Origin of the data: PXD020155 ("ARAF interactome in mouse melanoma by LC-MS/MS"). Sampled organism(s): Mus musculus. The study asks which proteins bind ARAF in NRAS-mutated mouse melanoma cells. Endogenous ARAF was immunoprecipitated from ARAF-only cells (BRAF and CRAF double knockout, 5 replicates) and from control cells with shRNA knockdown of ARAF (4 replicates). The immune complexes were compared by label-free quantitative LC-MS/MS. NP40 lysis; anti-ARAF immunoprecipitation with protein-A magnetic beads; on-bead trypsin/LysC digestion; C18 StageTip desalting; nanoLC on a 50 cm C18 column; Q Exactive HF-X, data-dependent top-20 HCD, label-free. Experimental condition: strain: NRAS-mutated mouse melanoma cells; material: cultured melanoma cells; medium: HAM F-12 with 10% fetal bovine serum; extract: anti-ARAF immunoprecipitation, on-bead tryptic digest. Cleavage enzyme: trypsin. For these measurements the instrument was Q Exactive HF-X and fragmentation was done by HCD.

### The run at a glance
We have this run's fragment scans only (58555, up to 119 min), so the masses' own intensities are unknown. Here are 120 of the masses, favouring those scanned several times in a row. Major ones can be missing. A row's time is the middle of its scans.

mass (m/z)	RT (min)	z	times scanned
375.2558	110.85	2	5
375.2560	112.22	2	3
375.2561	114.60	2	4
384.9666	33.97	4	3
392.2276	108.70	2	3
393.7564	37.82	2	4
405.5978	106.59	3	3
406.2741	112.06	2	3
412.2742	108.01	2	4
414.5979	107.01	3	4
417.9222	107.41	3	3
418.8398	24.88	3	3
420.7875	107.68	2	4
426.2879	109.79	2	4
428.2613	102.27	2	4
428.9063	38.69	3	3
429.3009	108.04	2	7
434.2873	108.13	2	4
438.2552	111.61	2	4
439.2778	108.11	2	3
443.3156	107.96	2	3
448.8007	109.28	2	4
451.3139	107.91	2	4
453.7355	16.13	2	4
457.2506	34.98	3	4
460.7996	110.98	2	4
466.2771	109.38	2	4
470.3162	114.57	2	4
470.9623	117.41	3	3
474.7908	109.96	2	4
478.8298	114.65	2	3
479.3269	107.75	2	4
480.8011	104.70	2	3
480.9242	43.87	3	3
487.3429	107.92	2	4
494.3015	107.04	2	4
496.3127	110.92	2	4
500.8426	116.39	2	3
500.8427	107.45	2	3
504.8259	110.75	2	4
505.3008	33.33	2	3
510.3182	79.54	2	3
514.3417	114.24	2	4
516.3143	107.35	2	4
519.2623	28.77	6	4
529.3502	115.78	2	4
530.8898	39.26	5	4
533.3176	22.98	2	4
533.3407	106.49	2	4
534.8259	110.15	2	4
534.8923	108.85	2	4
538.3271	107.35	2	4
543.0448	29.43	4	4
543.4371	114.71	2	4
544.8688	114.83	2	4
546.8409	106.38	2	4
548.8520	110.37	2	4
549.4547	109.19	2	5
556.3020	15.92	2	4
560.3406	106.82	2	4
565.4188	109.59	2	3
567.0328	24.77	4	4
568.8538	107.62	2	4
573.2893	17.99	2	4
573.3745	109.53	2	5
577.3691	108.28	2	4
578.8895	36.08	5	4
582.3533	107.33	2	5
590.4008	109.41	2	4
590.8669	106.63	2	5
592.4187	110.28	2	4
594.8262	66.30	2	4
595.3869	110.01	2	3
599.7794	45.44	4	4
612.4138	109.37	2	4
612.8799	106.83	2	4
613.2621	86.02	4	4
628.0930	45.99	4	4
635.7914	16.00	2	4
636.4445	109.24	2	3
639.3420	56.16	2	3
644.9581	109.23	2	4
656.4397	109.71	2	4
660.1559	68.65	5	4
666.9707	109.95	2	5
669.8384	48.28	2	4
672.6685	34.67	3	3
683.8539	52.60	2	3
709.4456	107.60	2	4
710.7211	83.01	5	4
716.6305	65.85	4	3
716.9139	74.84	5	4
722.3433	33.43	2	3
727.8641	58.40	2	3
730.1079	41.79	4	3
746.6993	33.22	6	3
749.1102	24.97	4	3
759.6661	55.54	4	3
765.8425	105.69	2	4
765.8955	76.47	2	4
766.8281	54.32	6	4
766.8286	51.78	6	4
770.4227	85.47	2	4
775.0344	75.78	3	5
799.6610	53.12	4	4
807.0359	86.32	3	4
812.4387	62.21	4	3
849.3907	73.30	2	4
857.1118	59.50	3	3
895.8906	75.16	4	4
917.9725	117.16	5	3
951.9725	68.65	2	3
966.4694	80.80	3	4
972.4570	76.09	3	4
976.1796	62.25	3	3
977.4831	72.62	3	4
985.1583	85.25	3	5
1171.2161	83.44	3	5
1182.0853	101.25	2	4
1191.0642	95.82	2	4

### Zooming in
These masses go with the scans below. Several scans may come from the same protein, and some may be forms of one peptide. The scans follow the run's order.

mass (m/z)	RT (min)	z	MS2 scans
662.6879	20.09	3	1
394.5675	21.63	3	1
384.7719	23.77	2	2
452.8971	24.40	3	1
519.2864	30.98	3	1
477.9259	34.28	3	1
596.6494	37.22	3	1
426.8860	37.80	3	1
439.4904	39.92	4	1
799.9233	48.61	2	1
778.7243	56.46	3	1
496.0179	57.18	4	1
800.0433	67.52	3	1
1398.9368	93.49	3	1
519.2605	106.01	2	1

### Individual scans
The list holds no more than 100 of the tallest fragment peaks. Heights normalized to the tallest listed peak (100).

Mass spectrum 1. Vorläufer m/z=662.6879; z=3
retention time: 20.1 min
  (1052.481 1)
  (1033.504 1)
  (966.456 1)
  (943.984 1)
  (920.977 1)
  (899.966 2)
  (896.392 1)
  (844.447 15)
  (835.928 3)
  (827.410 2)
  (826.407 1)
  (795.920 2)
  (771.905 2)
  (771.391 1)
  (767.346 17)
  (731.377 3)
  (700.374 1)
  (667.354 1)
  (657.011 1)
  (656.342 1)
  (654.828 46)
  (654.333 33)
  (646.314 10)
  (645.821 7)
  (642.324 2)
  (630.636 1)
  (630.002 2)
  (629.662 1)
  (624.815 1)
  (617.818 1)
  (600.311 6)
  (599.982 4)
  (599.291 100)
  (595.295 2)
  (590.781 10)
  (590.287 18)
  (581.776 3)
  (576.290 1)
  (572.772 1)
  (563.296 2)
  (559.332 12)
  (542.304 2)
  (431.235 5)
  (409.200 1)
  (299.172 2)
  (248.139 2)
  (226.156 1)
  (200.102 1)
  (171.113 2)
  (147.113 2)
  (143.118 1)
Marked peaks: 844.447 (y13(2+)); 835.928 (y13-NH3(2+)); 171.113 (b2); 299.172 (b3); 899.966 (y14-NH3(2+)); 642.324 (y5-NH3); 630.002 (y15(3+) isotope); 147.113 (y1); 795.920 (y12(2+)); 617.818 (y9(2+)); 667.354 (y10(2+)); 143.118 (a2); 657.011 (precursor-NH3(3+)); 629.662 (y15(3+))
Leading candidate: VAQPKEVYRQQQQQQK [very likely]

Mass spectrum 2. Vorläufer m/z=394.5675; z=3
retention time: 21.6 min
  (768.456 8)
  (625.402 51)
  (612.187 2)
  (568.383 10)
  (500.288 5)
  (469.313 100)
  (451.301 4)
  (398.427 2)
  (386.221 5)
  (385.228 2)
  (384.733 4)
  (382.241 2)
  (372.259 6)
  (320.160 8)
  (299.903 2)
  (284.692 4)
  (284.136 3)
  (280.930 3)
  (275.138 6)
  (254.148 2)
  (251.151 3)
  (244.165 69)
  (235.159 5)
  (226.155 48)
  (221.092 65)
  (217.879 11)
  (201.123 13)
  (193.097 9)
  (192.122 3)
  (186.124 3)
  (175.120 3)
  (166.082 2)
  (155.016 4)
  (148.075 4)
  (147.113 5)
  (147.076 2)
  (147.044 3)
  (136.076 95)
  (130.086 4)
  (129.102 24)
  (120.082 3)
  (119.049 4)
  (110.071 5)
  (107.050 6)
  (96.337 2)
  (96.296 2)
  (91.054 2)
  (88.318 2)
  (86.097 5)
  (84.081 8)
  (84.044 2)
Marked peaks: 244.165 (y2); 226.155 (y2-H2O); 129.102 (y1-H2O); 84.081 (immonium K-NH3); 768.456 (y8); 86.097 (immonium L/I); 147.113 (y1); 384.733 (y8(2+)); 130.086 (y1-NH3); 186.124 (b2); 251.151 (y5(2+))
Leading candidate: KGDLLGPGLSPK [likely]
Likely co-fragmented peptide: YGVPKPK (2+, m/z 394.74): 221.092 (b2); 320.160 (b3); 372.259 (y3); 469.313 (y4); 568.383 (y5); 625.402 (y6)

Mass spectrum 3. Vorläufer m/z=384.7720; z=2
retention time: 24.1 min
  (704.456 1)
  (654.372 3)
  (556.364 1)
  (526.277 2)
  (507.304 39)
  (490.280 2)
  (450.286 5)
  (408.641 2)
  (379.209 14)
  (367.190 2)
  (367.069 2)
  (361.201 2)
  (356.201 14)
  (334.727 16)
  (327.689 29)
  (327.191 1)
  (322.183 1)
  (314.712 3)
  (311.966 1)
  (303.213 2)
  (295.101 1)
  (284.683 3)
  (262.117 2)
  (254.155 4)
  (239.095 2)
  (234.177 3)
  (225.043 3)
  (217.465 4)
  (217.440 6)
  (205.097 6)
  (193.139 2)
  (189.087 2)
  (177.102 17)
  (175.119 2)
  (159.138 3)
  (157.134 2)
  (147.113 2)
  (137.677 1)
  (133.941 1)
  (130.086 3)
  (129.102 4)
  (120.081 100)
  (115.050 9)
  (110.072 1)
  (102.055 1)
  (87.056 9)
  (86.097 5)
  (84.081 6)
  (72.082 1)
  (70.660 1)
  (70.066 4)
Marked peaks: no ion series assigned
Leading candidate: no confident match

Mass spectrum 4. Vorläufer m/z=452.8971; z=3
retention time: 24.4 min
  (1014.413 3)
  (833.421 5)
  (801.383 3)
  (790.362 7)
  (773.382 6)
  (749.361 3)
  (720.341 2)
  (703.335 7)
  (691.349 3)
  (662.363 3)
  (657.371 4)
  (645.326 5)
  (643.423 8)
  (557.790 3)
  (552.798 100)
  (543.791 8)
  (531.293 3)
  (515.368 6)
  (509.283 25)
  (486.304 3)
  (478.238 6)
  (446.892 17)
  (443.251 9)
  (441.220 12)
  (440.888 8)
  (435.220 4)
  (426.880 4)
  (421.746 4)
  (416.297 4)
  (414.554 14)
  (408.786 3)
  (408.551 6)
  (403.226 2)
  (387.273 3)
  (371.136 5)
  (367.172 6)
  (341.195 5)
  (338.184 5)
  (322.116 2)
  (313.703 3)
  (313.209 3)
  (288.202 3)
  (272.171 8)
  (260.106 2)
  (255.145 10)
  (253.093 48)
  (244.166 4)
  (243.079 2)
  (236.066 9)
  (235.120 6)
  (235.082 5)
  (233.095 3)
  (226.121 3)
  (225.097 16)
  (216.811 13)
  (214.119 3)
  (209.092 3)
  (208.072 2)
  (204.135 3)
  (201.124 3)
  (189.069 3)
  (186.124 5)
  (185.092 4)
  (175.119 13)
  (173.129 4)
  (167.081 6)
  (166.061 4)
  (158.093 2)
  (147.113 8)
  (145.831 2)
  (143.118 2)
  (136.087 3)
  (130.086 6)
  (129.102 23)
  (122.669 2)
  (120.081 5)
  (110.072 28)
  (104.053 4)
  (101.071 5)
Marked peaks: 552.798 (y10(2+)); 253.093 (b2); 110.072 (immonium H); 509.283 (y9(2+)); 446.892 (precursor-H2O(3+)); 225.097 (a2); 414.554 (y11(3+)); 175.119 (y1); 255.145 (y2-NH3); 543.791 (y10-H2O(2+)); 272.171 (y2); 120.081 (immonium F); 235.082 (b2-H2O); 657.371 (y6); 486.304 (y4); 322.116 (b3-H2O); 158.093 (y1-NH3)
Leading candidate: DHSGFRGNTIPR [near certain]

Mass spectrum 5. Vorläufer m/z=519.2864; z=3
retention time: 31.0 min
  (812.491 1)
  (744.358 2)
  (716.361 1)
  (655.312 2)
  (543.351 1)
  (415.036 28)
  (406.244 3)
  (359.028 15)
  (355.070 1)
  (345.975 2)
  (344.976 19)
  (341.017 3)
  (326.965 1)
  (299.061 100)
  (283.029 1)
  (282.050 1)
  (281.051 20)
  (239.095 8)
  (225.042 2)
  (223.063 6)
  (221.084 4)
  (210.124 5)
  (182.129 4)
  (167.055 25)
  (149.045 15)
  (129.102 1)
Marked peaks: 744.358 (b7); 655.312 (b6-H2O); 543.351 (y5); 812.491 (y8); 129.102 (y1-H2O)
Leading candidate: REQTASAPATPLVSK [toss-up]

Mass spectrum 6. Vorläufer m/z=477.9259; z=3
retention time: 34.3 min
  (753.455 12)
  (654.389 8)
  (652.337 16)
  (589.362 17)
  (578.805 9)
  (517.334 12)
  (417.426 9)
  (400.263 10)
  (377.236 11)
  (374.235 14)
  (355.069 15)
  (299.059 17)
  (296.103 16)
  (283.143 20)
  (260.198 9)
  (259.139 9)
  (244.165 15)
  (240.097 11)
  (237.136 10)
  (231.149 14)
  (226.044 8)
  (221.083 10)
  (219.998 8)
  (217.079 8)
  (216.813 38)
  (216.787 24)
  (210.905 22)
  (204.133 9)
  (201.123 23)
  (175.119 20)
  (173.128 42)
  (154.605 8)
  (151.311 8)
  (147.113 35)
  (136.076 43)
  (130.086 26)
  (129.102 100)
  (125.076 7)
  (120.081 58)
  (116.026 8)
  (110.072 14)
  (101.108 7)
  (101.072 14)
Marked peaks: 129.102 (y1-H2O); 120.081 (immonium F); 136.076 (immonium Y); 147.113 (y1); 130.086 (y1-NH3); 589.362 (y5); 652.337 (y10(2+)); 101.072 (immonium Q); 374.235 (y3); 260.198 (y2); 578.805 (y9(2+)); 259.139 (b2-NH3); 101.108 (a1)
Leading candidate: KFYEQFSKNIK [near certain]

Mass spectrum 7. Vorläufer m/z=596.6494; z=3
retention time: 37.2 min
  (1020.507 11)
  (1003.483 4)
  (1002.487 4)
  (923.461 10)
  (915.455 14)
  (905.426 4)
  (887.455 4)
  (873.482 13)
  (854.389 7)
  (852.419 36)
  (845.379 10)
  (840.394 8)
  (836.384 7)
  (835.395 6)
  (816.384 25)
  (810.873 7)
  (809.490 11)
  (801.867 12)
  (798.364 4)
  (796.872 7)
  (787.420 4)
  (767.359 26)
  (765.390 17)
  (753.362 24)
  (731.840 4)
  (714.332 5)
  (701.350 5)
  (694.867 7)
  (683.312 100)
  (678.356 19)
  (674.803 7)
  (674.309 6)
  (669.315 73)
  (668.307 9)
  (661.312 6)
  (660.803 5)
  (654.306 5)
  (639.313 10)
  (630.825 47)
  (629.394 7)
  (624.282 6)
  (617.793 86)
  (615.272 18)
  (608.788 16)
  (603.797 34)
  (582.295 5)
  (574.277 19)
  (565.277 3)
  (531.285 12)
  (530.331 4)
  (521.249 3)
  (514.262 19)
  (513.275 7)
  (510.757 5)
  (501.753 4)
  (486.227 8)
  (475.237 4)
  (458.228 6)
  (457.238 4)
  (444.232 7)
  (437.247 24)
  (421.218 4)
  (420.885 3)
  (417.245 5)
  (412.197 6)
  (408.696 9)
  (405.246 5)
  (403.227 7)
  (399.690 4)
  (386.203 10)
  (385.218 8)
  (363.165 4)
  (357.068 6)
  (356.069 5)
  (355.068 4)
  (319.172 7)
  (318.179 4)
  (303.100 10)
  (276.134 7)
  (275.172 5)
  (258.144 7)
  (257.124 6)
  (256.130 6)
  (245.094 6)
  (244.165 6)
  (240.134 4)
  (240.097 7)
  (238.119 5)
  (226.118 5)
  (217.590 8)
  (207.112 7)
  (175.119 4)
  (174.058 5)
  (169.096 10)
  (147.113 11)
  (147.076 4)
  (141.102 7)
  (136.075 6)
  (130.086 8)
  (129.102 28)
Marked peaks: 129.102 (y1-H2O); 816.384 (b7); 437.247 (y8(2+)); 915.455 (b8); 873.482 (y8); 147.113 (y1); 809.490 (y8-CH4SO); 408.696 (b7(2+)); 130.086 (y1-NH3); 629.394 (y6); 458.228 (b8(2+)); 417.245 (y4); 701.350 (b6); 405.246 (y8-CH4SO(2+)); 530.331 (y5); 798.364 (b7-H2O); 887.455 (a8); 318.179 (y3); 399.690 (b7-H2O(2+))
Leading candidate: RVKDSDDVPM(+15.99)VLVGNK [very likely]

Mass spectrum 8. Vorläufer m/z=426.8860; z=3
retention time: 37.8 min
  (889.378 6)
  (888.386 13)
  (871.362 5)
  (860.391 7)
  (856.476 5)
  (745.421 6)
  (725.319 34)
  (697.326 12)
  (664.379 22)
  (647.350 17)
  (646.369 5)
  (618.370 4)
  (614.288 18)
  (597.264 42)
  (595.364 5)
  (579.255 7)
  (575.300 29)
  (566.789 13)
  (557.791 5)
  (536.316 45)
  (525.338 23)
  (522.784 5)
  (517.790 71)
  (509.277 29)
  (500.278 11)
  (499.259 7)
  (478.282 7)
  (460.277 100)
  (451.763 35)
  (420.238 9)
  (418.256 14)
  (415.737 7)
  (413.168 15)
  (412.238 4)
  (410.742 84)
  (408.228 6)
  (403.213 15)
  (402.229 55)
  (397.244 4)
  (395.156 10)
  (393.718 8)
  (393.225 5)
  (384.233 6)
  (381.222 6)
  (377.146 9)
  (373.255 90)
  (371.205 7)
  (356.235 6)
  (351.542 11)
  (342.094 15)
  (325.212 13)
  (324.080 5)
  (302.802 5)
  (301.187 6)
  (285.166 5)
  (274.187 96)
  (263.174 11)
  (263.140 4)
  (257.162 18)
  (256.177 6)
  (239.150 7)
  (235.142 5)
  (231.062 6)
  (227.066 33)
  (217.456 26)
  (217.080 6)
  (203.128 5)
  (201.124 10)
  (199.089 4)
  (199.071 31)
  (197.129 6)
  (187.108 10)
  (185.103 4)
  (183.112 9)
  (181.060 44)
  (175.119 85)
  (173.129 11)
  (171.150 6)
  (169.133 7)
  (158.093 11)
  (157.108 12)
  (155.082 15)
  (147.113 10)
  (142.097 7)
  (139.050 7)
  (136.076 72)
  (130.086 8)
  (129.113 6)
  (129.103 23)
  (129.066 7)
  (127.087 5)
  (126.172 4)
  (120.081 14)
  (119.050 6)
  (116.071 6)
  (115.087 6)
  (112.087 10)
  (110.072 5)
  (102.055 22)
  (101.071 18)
Marked peaks: 460.277 (y7(2+)); 274.187 (y2); 373.255 (y3); 175.119 (y1); 410.742 (y6(2+)); 136.076 (immonium Y); 517.790 (y8(2+)); 402.229 (y6-NH3(2+)); 536.316 (y4); 597.264 (b5-H2O); 451.763 (y7-NH3(2+)); 725.319 (b6-H2O); 227.066 (b2-H2O); 509.277 (y8-NH3(2+)); 575.300 (y9(2+)); 102.055 (a1); 664.379 (y5); 257.162 (y2-NH3); 101.071 (immonium Q); 647.350 (y5-NH3); 342.094 (b3-H2O); 888.386 (b7-H2O); 566.789 (y9-NH3(2+)); 157.108 (y1-H2O); 158.093 (y1-NH3); 112.087 (immonium R-NH3); 371.205 (int. DVR); 499.259 (int. DVRQ); 256.177 (y2-H2O); 231.062 (int. DD); 129.113 (immonium R); 217.080 (a2); 384.233 (int. VRQ); 285.166 (int. RQ); 235.142 (int. YV-CO); 263.140 (int. YV)
Leading candidate: EDDVRQYVVR [near certain]

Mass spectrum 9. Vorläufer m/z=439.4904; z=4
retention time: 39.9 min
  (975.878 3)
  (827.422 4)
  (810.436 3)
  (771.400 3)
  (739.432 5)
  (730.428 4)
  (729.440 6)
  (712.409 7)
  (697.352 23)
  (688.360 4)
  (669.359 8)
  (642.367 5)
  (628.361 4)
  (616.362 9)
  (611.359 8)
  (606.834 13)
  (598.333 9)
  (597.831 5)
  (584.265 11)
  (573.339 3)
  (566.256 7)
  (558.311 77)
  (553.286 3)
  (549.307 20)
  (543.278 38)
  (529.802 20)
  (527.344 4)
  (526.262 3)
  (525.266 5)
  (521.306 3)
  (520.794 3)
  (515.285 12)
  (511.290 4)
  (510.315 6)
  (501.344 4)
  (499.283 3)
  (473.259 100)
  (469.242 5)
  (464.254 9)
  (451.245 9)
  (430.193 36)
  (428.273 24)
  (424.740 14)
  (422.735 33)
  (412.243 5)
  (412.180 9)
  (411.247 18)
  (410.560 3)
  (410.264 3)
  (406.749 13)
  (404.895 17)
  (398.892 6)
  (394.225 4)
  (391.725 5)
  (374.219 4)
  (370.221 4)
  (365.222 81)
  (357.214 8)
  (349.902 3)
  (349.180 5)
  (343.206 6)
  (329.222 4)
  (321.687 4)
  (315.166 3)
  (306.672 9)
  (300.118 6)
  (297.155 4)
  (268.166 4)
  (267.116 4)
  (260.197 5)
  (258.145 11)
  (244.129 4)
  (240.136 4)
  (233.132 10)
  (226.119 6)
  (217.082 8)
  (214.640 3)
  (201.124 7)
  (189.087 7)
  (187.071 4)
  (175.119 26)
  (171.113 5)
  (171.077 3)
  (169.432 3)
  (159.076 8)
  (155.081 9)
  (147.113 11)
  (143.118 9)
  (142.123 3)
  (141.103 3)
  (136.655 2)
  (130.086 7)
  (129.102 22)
Marked peaks: 473.259 (y8(2+)); 365.222 (y6(2+)); 558.311 (y10(2+)); 543.278 (b5); 430.193 (b4); 422.735 (y7(2+)); 175.119 (y1); 428.273 (y3); 697.352 (b7); 549.307 (y10-H2O(2+)); 529.802 (y9(2+)); 411.247 (y3-NH3); 404.895 (y11(3+)); 606.834 (y11(2+)); 515.285 (a5); 258.145 (int. EK); 155.081 (int. PG); 412.180 (b4-H2O); 143.118 (int. GL-CO); 464.254 (y8-H2O(2+)); 217.082 (int. TD); 669.359 (a7); 611.359 (y5-NH3); 159.076 (a2); 357.214 (int. KDI); 712.409 (y6-NH3); 189.087 (int. TD-CO); 201.124 (int. TV); 510.315 (y4-NH3); 729.440 (y6); 597.831 (y11-H2O(2+)); 525.266 (b5-H2O); 349.180 (b7(2+)); 171.113 (int. GL); 244.129 (int. KD); 187.071 (b2); 240.136 (int. EK-H2O); 527.344 (y4); 268.166 (int. IPG); 297.155 (b3-H2O); 315.166 (b3); 214.640 (y3(2+)); 520.794 (y9-H2O(2+)); 410.264 (y3-H2O); 810.436 (b8)
Leading candidate: GEKDIPGLTDTTVPRR [near certain]

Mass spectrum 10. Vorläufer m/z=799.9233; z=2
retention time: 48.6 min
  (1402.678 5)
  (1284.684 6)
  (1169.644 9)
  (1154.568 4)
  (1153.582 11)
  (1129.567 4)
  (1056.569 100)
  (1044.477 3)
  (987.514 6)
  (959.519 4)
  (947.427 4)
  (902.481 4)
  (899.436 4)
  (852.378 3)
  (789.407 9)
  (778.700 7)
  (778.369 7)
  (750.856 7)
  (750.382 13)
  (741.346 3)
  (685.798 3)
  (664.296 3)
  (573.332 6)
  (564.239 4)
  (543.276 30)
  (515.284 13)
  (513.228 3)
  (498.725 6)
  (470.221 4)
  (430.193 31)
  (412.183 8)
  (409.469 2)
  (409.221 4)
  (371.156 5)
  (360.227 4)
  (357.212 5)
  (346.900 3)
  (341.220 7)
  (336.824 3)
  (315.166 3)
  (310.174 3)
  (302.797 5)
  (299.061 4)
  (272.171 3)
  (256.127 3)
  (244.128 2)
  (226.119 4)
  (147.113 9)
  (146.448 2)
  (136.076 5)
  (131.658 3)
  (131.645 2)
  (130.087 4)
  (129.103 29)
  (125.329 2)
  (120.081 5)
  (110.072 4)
Compared with scan 9, the neutral mass is about 156.10 Da lighter. Shared peaks include that scan's b3, b4 and b5. Moved by the same mass: scan 9's y3 to 272.171 (y2 here), y6 to 573.332 (y5 here).
Marked peaks: 1056.569 (y10); 430.193 (b4); 543.276 (b5); 515.284 (a5); 789.407 (y7); 1169.644 (y11); 412.183 (b4-H2O); 573.332 (y5); 1284.684 (y12); 357.212 (int. KDI); 959.519 (y9); 902.481 (y8); 315.166 (b3); 272.171 (y2); 244.128 (int. KD)
Leading candidate: GEKDIPGLTDTTVPR [near certain]
Likely co-fragmented peptide: VPGTDAAAQAEDLNVK (2+, m/z 799.90): 147.113 (y1); 360.227 (y3); 470.221 (b5); 987.514 (y9); 1402.678 (y14)

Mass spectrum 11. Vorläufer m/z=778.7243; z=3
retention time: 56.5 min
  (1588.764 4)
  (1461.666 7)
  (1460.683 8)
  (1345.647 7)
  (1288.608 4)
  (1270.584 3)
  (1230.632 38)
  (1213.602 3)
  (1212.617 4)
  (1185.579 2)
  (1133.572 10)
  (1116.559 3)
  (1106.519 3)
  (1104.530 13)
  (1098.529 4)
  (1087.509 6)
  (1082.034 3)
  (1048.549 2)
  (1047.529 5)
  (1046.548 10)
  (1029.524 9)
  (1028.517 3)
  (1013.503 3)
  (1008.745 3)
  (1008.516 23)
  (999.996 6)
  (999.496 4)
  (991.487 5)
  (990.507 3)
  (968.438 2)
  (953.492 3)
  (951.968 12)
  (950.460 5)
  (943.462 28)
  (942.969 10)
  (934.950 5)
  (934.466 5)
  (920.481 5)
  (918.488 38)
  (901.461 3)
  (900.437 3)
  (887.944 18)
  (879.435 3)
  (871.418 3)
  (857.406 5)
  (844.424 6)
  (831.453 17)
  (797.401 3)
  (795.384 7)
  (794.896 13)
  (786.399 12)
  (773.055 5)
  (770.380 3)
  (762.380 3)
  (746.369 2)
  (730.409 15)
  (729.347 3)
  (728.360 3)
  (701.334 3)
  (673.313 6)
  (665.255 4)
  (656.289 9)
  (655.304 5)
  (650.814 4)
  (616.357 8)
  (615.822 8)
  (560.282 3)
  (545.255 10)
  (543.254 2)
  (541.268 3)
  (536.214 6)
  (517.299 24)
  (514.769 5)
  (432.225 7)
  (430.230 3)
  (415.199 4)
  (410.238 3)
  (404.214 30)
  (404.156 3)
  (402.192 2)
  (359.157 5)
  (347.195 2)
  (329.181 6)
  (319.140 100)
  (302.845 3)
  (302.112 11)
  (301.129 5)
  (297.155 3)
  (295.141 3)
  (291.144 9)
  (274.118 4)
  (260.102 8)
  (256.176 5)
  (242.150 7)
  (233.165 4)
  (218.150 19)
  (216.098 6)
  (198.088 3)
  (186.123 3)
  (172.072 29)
Marked peaks: 319.140 (b3); 918.488 (y9); 1230.632 (y12); 404.214 (y4); 172.072 (b2); 943.462 (y18-NH3(2+)); 517.299 (y5); 1008.516 (y19(2+)); 218.150 (y2); 887.944 (y17(2+)); 831.453 (y8); 730.409 (y7); 1104.530 (b10); 794.896 (y15(2+)); 951.968 (y18(2+)); 302.112 (b3-NH3); 1133.572 (y11); 1046.548 (y10); 942.969 (y18-H2O(2+)); 291.144 (a3); 1029.524 (y10-NH3); 1460.683 (y14); 615.822 (y12(2+)); 616.357 (y6); 1345.647 (y13); 432.225 (b4); 242.150 (int. IQ); 844.424 (y16(2+)); 999.996 (y19-NH3(2+)); 216.098 (int. QS); 1087.509 (b10-NH3); 329.181 (y3-H2O); 301.129 (b3-H2O); 359.157 (int. KDD); 514.769 (y10-H2O(2+)); 773.055 (precursor-NH3(3+)); 999.496 (y19-H2O(2+)); 1588.764 (y15); 1212.617 (y12-H2O); 1288.608 (b12); 415.199 (b4-NH3); 900.437 (b17-H2O(2+)); 901.461 (y9-NH3); 729.347 (b7-NH3); 1082.034 (y20(2+)); 1213.602 (y12-NH3); 198.088 (int. QS-H2O); 1270.584 (b12-H2O); 560.282 (b5); 879.435 (y17-NH3(2+)); 430.230 (int. SVKD); 728.360 (b7-H2O); 1116.559 (y11-NH3); 347.195 (y3); 543.254 (b5-NH3); 746.369 (b7)
Leading candidate: NGFIQSVKDDPSQSTNVLGEAK [likely]

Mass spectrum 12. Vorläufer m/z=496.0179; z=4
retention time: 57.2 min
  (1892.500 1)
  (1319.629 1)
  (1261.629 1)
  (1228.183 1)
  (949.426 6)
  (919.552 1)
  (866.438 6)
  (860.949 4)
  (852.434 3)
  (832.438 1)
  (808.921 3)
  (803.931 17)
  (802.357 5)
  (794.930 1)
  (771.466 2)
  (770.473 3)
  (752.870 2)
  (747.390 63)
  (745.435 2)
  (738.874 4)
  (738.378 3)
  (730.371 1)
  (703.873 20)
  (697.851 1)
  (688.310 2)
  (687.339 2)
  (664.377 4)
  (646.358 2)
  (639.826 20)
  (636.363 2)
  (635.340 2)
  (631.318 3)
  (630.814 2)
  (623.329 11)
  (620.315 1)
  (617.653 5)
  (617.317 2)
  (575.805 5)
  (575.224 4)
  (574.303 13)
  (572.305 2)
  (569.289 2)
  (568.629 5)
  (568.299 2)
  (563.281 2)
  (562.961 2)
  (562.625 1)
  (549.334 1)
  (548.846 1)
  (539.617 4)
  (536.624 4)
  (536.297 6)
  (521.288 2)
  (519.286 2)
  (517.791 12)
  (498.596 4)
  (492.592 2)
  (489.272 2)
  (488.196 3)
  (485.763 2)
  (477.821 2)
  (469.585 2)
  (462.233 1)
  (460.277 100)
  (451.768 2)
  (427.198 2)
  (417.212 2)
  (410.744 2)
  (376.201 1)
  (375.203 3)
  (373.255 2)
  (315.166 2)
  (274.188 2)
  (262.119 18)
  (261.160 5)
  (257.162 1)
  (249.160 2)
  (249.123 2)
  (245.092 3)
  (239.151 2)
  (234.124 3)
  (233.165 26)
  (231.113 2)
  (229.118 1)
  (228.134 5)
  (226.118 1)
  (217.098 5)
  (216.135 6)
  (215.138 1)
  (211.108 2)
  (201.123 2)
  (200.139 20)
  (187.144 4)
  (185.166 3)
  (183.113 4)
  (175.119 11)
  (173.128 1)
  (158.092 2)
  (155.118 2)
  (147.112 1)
Relative to scan 8, the neutral mass is about 702.41 Da heavier. The peaks in common include that scan's y1, y2, y3, y5, y6(2+), y7(2+) and y8(2+).
Marked peaks: 460.277 (y7(2+)); 747.390 (y12(2+)); 233.165 (a2); 639.826 (y10(2+)); 703.873 (y11(2+)); 200.139 (int. NL-CO); 262.119 (int. FN); 803.931 (y13(2+)); 574.303 (y14(3+)); 517.791 (y8(2+)); 175.119 (y1); 623.329 (y15(3+)); 216.135 (int. SK); 261.160 (b2); 228.134 (int. NL); 183.113 (int. LS-H2O); 664.377 (y5); 860.949 (y14(2+)); 738.874 (y12-NH3(2+)); 498.596 (y12(3+)); 375.203 (b3); 738.378 (y12-H2O(2+)); 631.318 (y10-NH3(2+)); 852.434 (y14-NH3(2+)); 488.196 (int. KEDD); 234.124 (int. FN-CO); 315.166 (int. NLS); 274.188 (y2); 451.768 (y7-NH3(2+)); 469.585 (y11(3+)); 373.255 (y3); 158.092 (y1-NH3); 410.744 (y6(2+)); 630.814 (y10-H2O(2+)); 201.123 (int. LS); 794.930 (y13-H2O(2+)); 257.162 (y2-NH3); 919.552 (y7); 173.128 (int. LS-CO); 462.233 (int. FNLS); 1261.629 (y10-NH3)
Leading candidate: LFNLSKEDDVRQYVVR [near certain]

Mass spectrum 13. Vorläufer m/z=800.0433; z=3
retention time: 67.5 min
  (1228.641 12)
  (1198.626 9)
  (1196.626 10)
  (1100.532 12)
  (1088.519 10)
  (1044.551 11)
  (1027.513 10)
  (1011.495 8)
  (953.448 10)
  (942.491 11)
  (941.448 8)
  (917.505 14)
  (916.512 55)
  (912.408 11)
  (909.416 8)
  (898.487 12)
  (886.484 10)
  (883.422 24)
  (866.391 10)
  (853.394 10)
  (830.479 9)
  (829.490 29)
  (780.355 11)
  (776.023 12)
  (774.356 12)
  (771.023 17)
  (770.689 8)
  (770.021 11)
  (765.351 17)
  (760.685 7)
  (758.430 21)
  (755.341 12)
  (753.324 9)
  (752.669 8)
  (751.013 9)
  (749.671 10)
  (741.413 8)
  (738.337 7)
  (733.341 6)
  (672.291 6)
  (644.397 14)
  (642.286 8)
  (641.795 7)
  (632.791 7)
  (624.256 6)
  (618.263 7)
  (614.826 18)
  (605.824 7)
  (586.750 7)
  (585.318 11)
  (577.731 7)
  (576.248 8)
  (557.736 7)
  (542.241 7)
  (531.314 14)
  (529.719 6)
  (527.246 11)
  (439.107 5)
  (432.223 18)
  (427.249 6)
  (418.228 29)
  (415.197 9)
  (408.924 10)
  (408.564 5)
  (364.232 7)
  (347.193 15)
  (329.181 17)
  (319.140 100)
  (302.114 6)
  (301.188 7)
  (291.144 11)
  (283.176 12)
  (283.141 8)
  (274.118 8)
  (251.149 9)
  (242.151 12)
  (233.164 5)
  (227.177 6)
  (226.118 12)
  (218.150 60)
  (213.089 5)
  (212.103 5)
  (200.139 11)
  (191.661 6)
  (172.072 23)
Marked peaks: no ion series assigned
Leading candidate: no confident match

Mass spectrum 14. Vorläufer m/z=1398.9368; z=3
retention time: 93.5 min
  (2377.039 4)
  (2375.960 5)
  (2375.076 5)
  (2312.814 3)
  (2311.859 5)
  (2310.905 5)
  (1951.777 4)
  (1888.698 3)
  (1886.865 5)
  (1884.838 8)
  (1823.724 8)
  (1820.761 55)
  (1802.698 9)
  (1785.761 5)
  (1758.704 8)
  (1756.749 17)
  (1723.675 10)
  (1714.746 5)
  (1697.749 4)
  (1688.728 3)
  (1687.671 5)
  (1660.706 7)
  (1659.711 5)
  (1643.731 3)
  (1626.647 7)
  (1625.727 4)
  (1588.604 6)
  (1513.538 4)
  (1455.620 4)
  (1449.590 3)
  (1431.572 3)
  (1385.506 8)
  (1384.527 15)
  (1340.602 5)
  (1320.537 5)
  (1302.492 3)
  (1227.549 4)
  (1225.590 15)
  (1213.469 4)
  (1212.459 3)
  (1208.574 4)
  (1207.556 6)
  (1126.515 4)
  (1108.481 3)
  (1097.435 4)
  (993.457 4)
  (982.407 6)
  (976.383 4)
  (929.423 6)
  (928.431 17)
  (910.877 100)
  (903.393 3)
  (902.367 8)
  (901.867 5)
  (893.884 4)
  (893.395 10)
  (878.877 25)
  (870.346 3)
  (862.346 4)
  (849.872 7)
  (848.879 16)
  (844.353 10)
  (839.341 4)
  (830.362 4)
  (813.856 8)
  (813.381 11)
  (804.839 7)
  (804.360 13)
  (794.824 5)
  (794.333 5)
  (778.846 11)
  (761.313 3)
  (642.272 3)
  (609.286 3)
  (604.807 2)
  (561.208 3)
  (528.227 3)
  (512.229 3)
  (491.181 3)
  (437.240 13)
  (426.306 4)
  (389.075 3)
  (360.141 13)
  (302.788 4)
Marked peaks: 910.877 (y16(2+)); 1820.761 (y16); 878.877 (y16-CH4SO(2+)); 928.431 (b9); 1756.749 (y16-CH4SO); 1384.527 (y12); 1225.590 (b12); 437.240 (int. PPLE); 813.381 (b8); 1723.675 (y15); 1802.698 (y16-H2O); 1884.838 (b19); 902.367 (y16-NH3(2+)); 1626.647 (y14); 982.407 (y8); 1207.556 (b12-H2O); 1785.761 (b18); 1714.746 (b17); 901.867 (y16-H2O(2+)); 1340.602 (b13); 2310.905 (y20); 2375.076 (b23); 794.333 (y6); 1213.469 (y10 isotope); 1097.435 (y9); 1513.538 (y13); 1951.777 (y17); 1455.620 (b14); 862.346 (y15(2+)); 1625.727 (b16-H2O); 1126.515 (b11); 976.383 (y17(2+)); 528.227 (int. PTVDD); 1212.459 (y10); 491.181 (int. TEEM); 1643.731 (b16); 512.229 (int. PLEGD); 609.286 (int. PPLEGD)
Leading candidate: LGLGIDEDDPTVDDTSAAVTEEMPPLEGDDDTSRM(+15.99)EEVD [very likely]

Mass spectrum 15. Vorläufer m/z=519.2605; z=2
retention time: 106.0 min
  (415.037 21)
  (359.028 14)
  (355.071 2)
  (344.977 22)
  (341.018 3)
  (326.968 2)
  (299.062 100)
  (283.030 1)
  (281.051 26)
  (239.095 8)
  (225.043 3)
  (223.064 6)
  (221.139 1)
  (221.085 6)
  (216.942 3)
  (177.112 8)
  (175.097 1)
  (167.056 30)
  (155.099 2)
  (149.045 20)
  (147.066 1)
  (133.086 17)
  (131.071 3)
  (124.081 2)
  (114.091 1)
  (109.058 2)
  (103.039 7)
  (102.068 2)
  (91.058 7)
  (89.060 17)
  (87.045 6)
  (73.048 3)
Marked peaks: no ion series assigned
Leading candidate: no peptide assigned

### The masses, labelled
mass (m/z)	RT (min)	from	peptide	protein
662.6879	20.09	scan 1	VAQPKEVYRQQQQQQK	Hnrnpdl
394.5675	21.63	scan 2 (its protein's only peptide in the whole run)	KGDLLGPGLSPK (uncertain)	Hmcn1, if the peptide is right (rests on one peptide)
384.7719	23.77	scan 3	unlabelled	-
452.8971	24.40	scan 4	DHSGFRGNTIPR	Larp4
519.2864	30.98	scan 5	REQTASAPATPLVSK (uncertain)	Cobll1, if the peptide is right
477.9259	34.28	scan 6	KFYEQFSKNIK	Hsp90aa1
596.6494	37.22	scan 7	RVKDSDDVPM(+15.99)VLVGNK	Nras (or a close relative)
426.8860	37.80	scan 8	EDDVRQYVVR	Rps6
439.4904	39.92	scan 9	GEKDIPGLTDTTVPRR	Rps6
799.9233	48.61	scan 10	GEKDIPGLTDTTVPR	Rps6
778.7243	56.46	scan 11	NGFIQSVKDDPSQSTNVLGEAK (uncertain)	-
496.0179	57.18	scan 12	LFNLSKEDDVRQYVVR	Rps6
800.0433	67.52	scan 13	unlabelled	-
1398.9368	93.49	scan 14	LGLGIDEDDPTVDDTSAAVTEEMPPLEGDDDTSRM(+15.99)EEVD	Hsp90aa1
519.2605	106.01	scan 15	unlabelled	-

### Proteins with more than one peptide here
- Scans 6 and 14: 2 peptides of Heat shock protein HSP 90-alpha (Hsp90aa1, P07901). These scans cover residues 437-447 and 695-733 of its 733 residues.
- Scans 8, 9, 10 and 12: 4 peptides of Small ribosomal subunit protein eS6 (Rps6, P62754). These scans cover residues 117-132 and 144-159 of its 249 residues.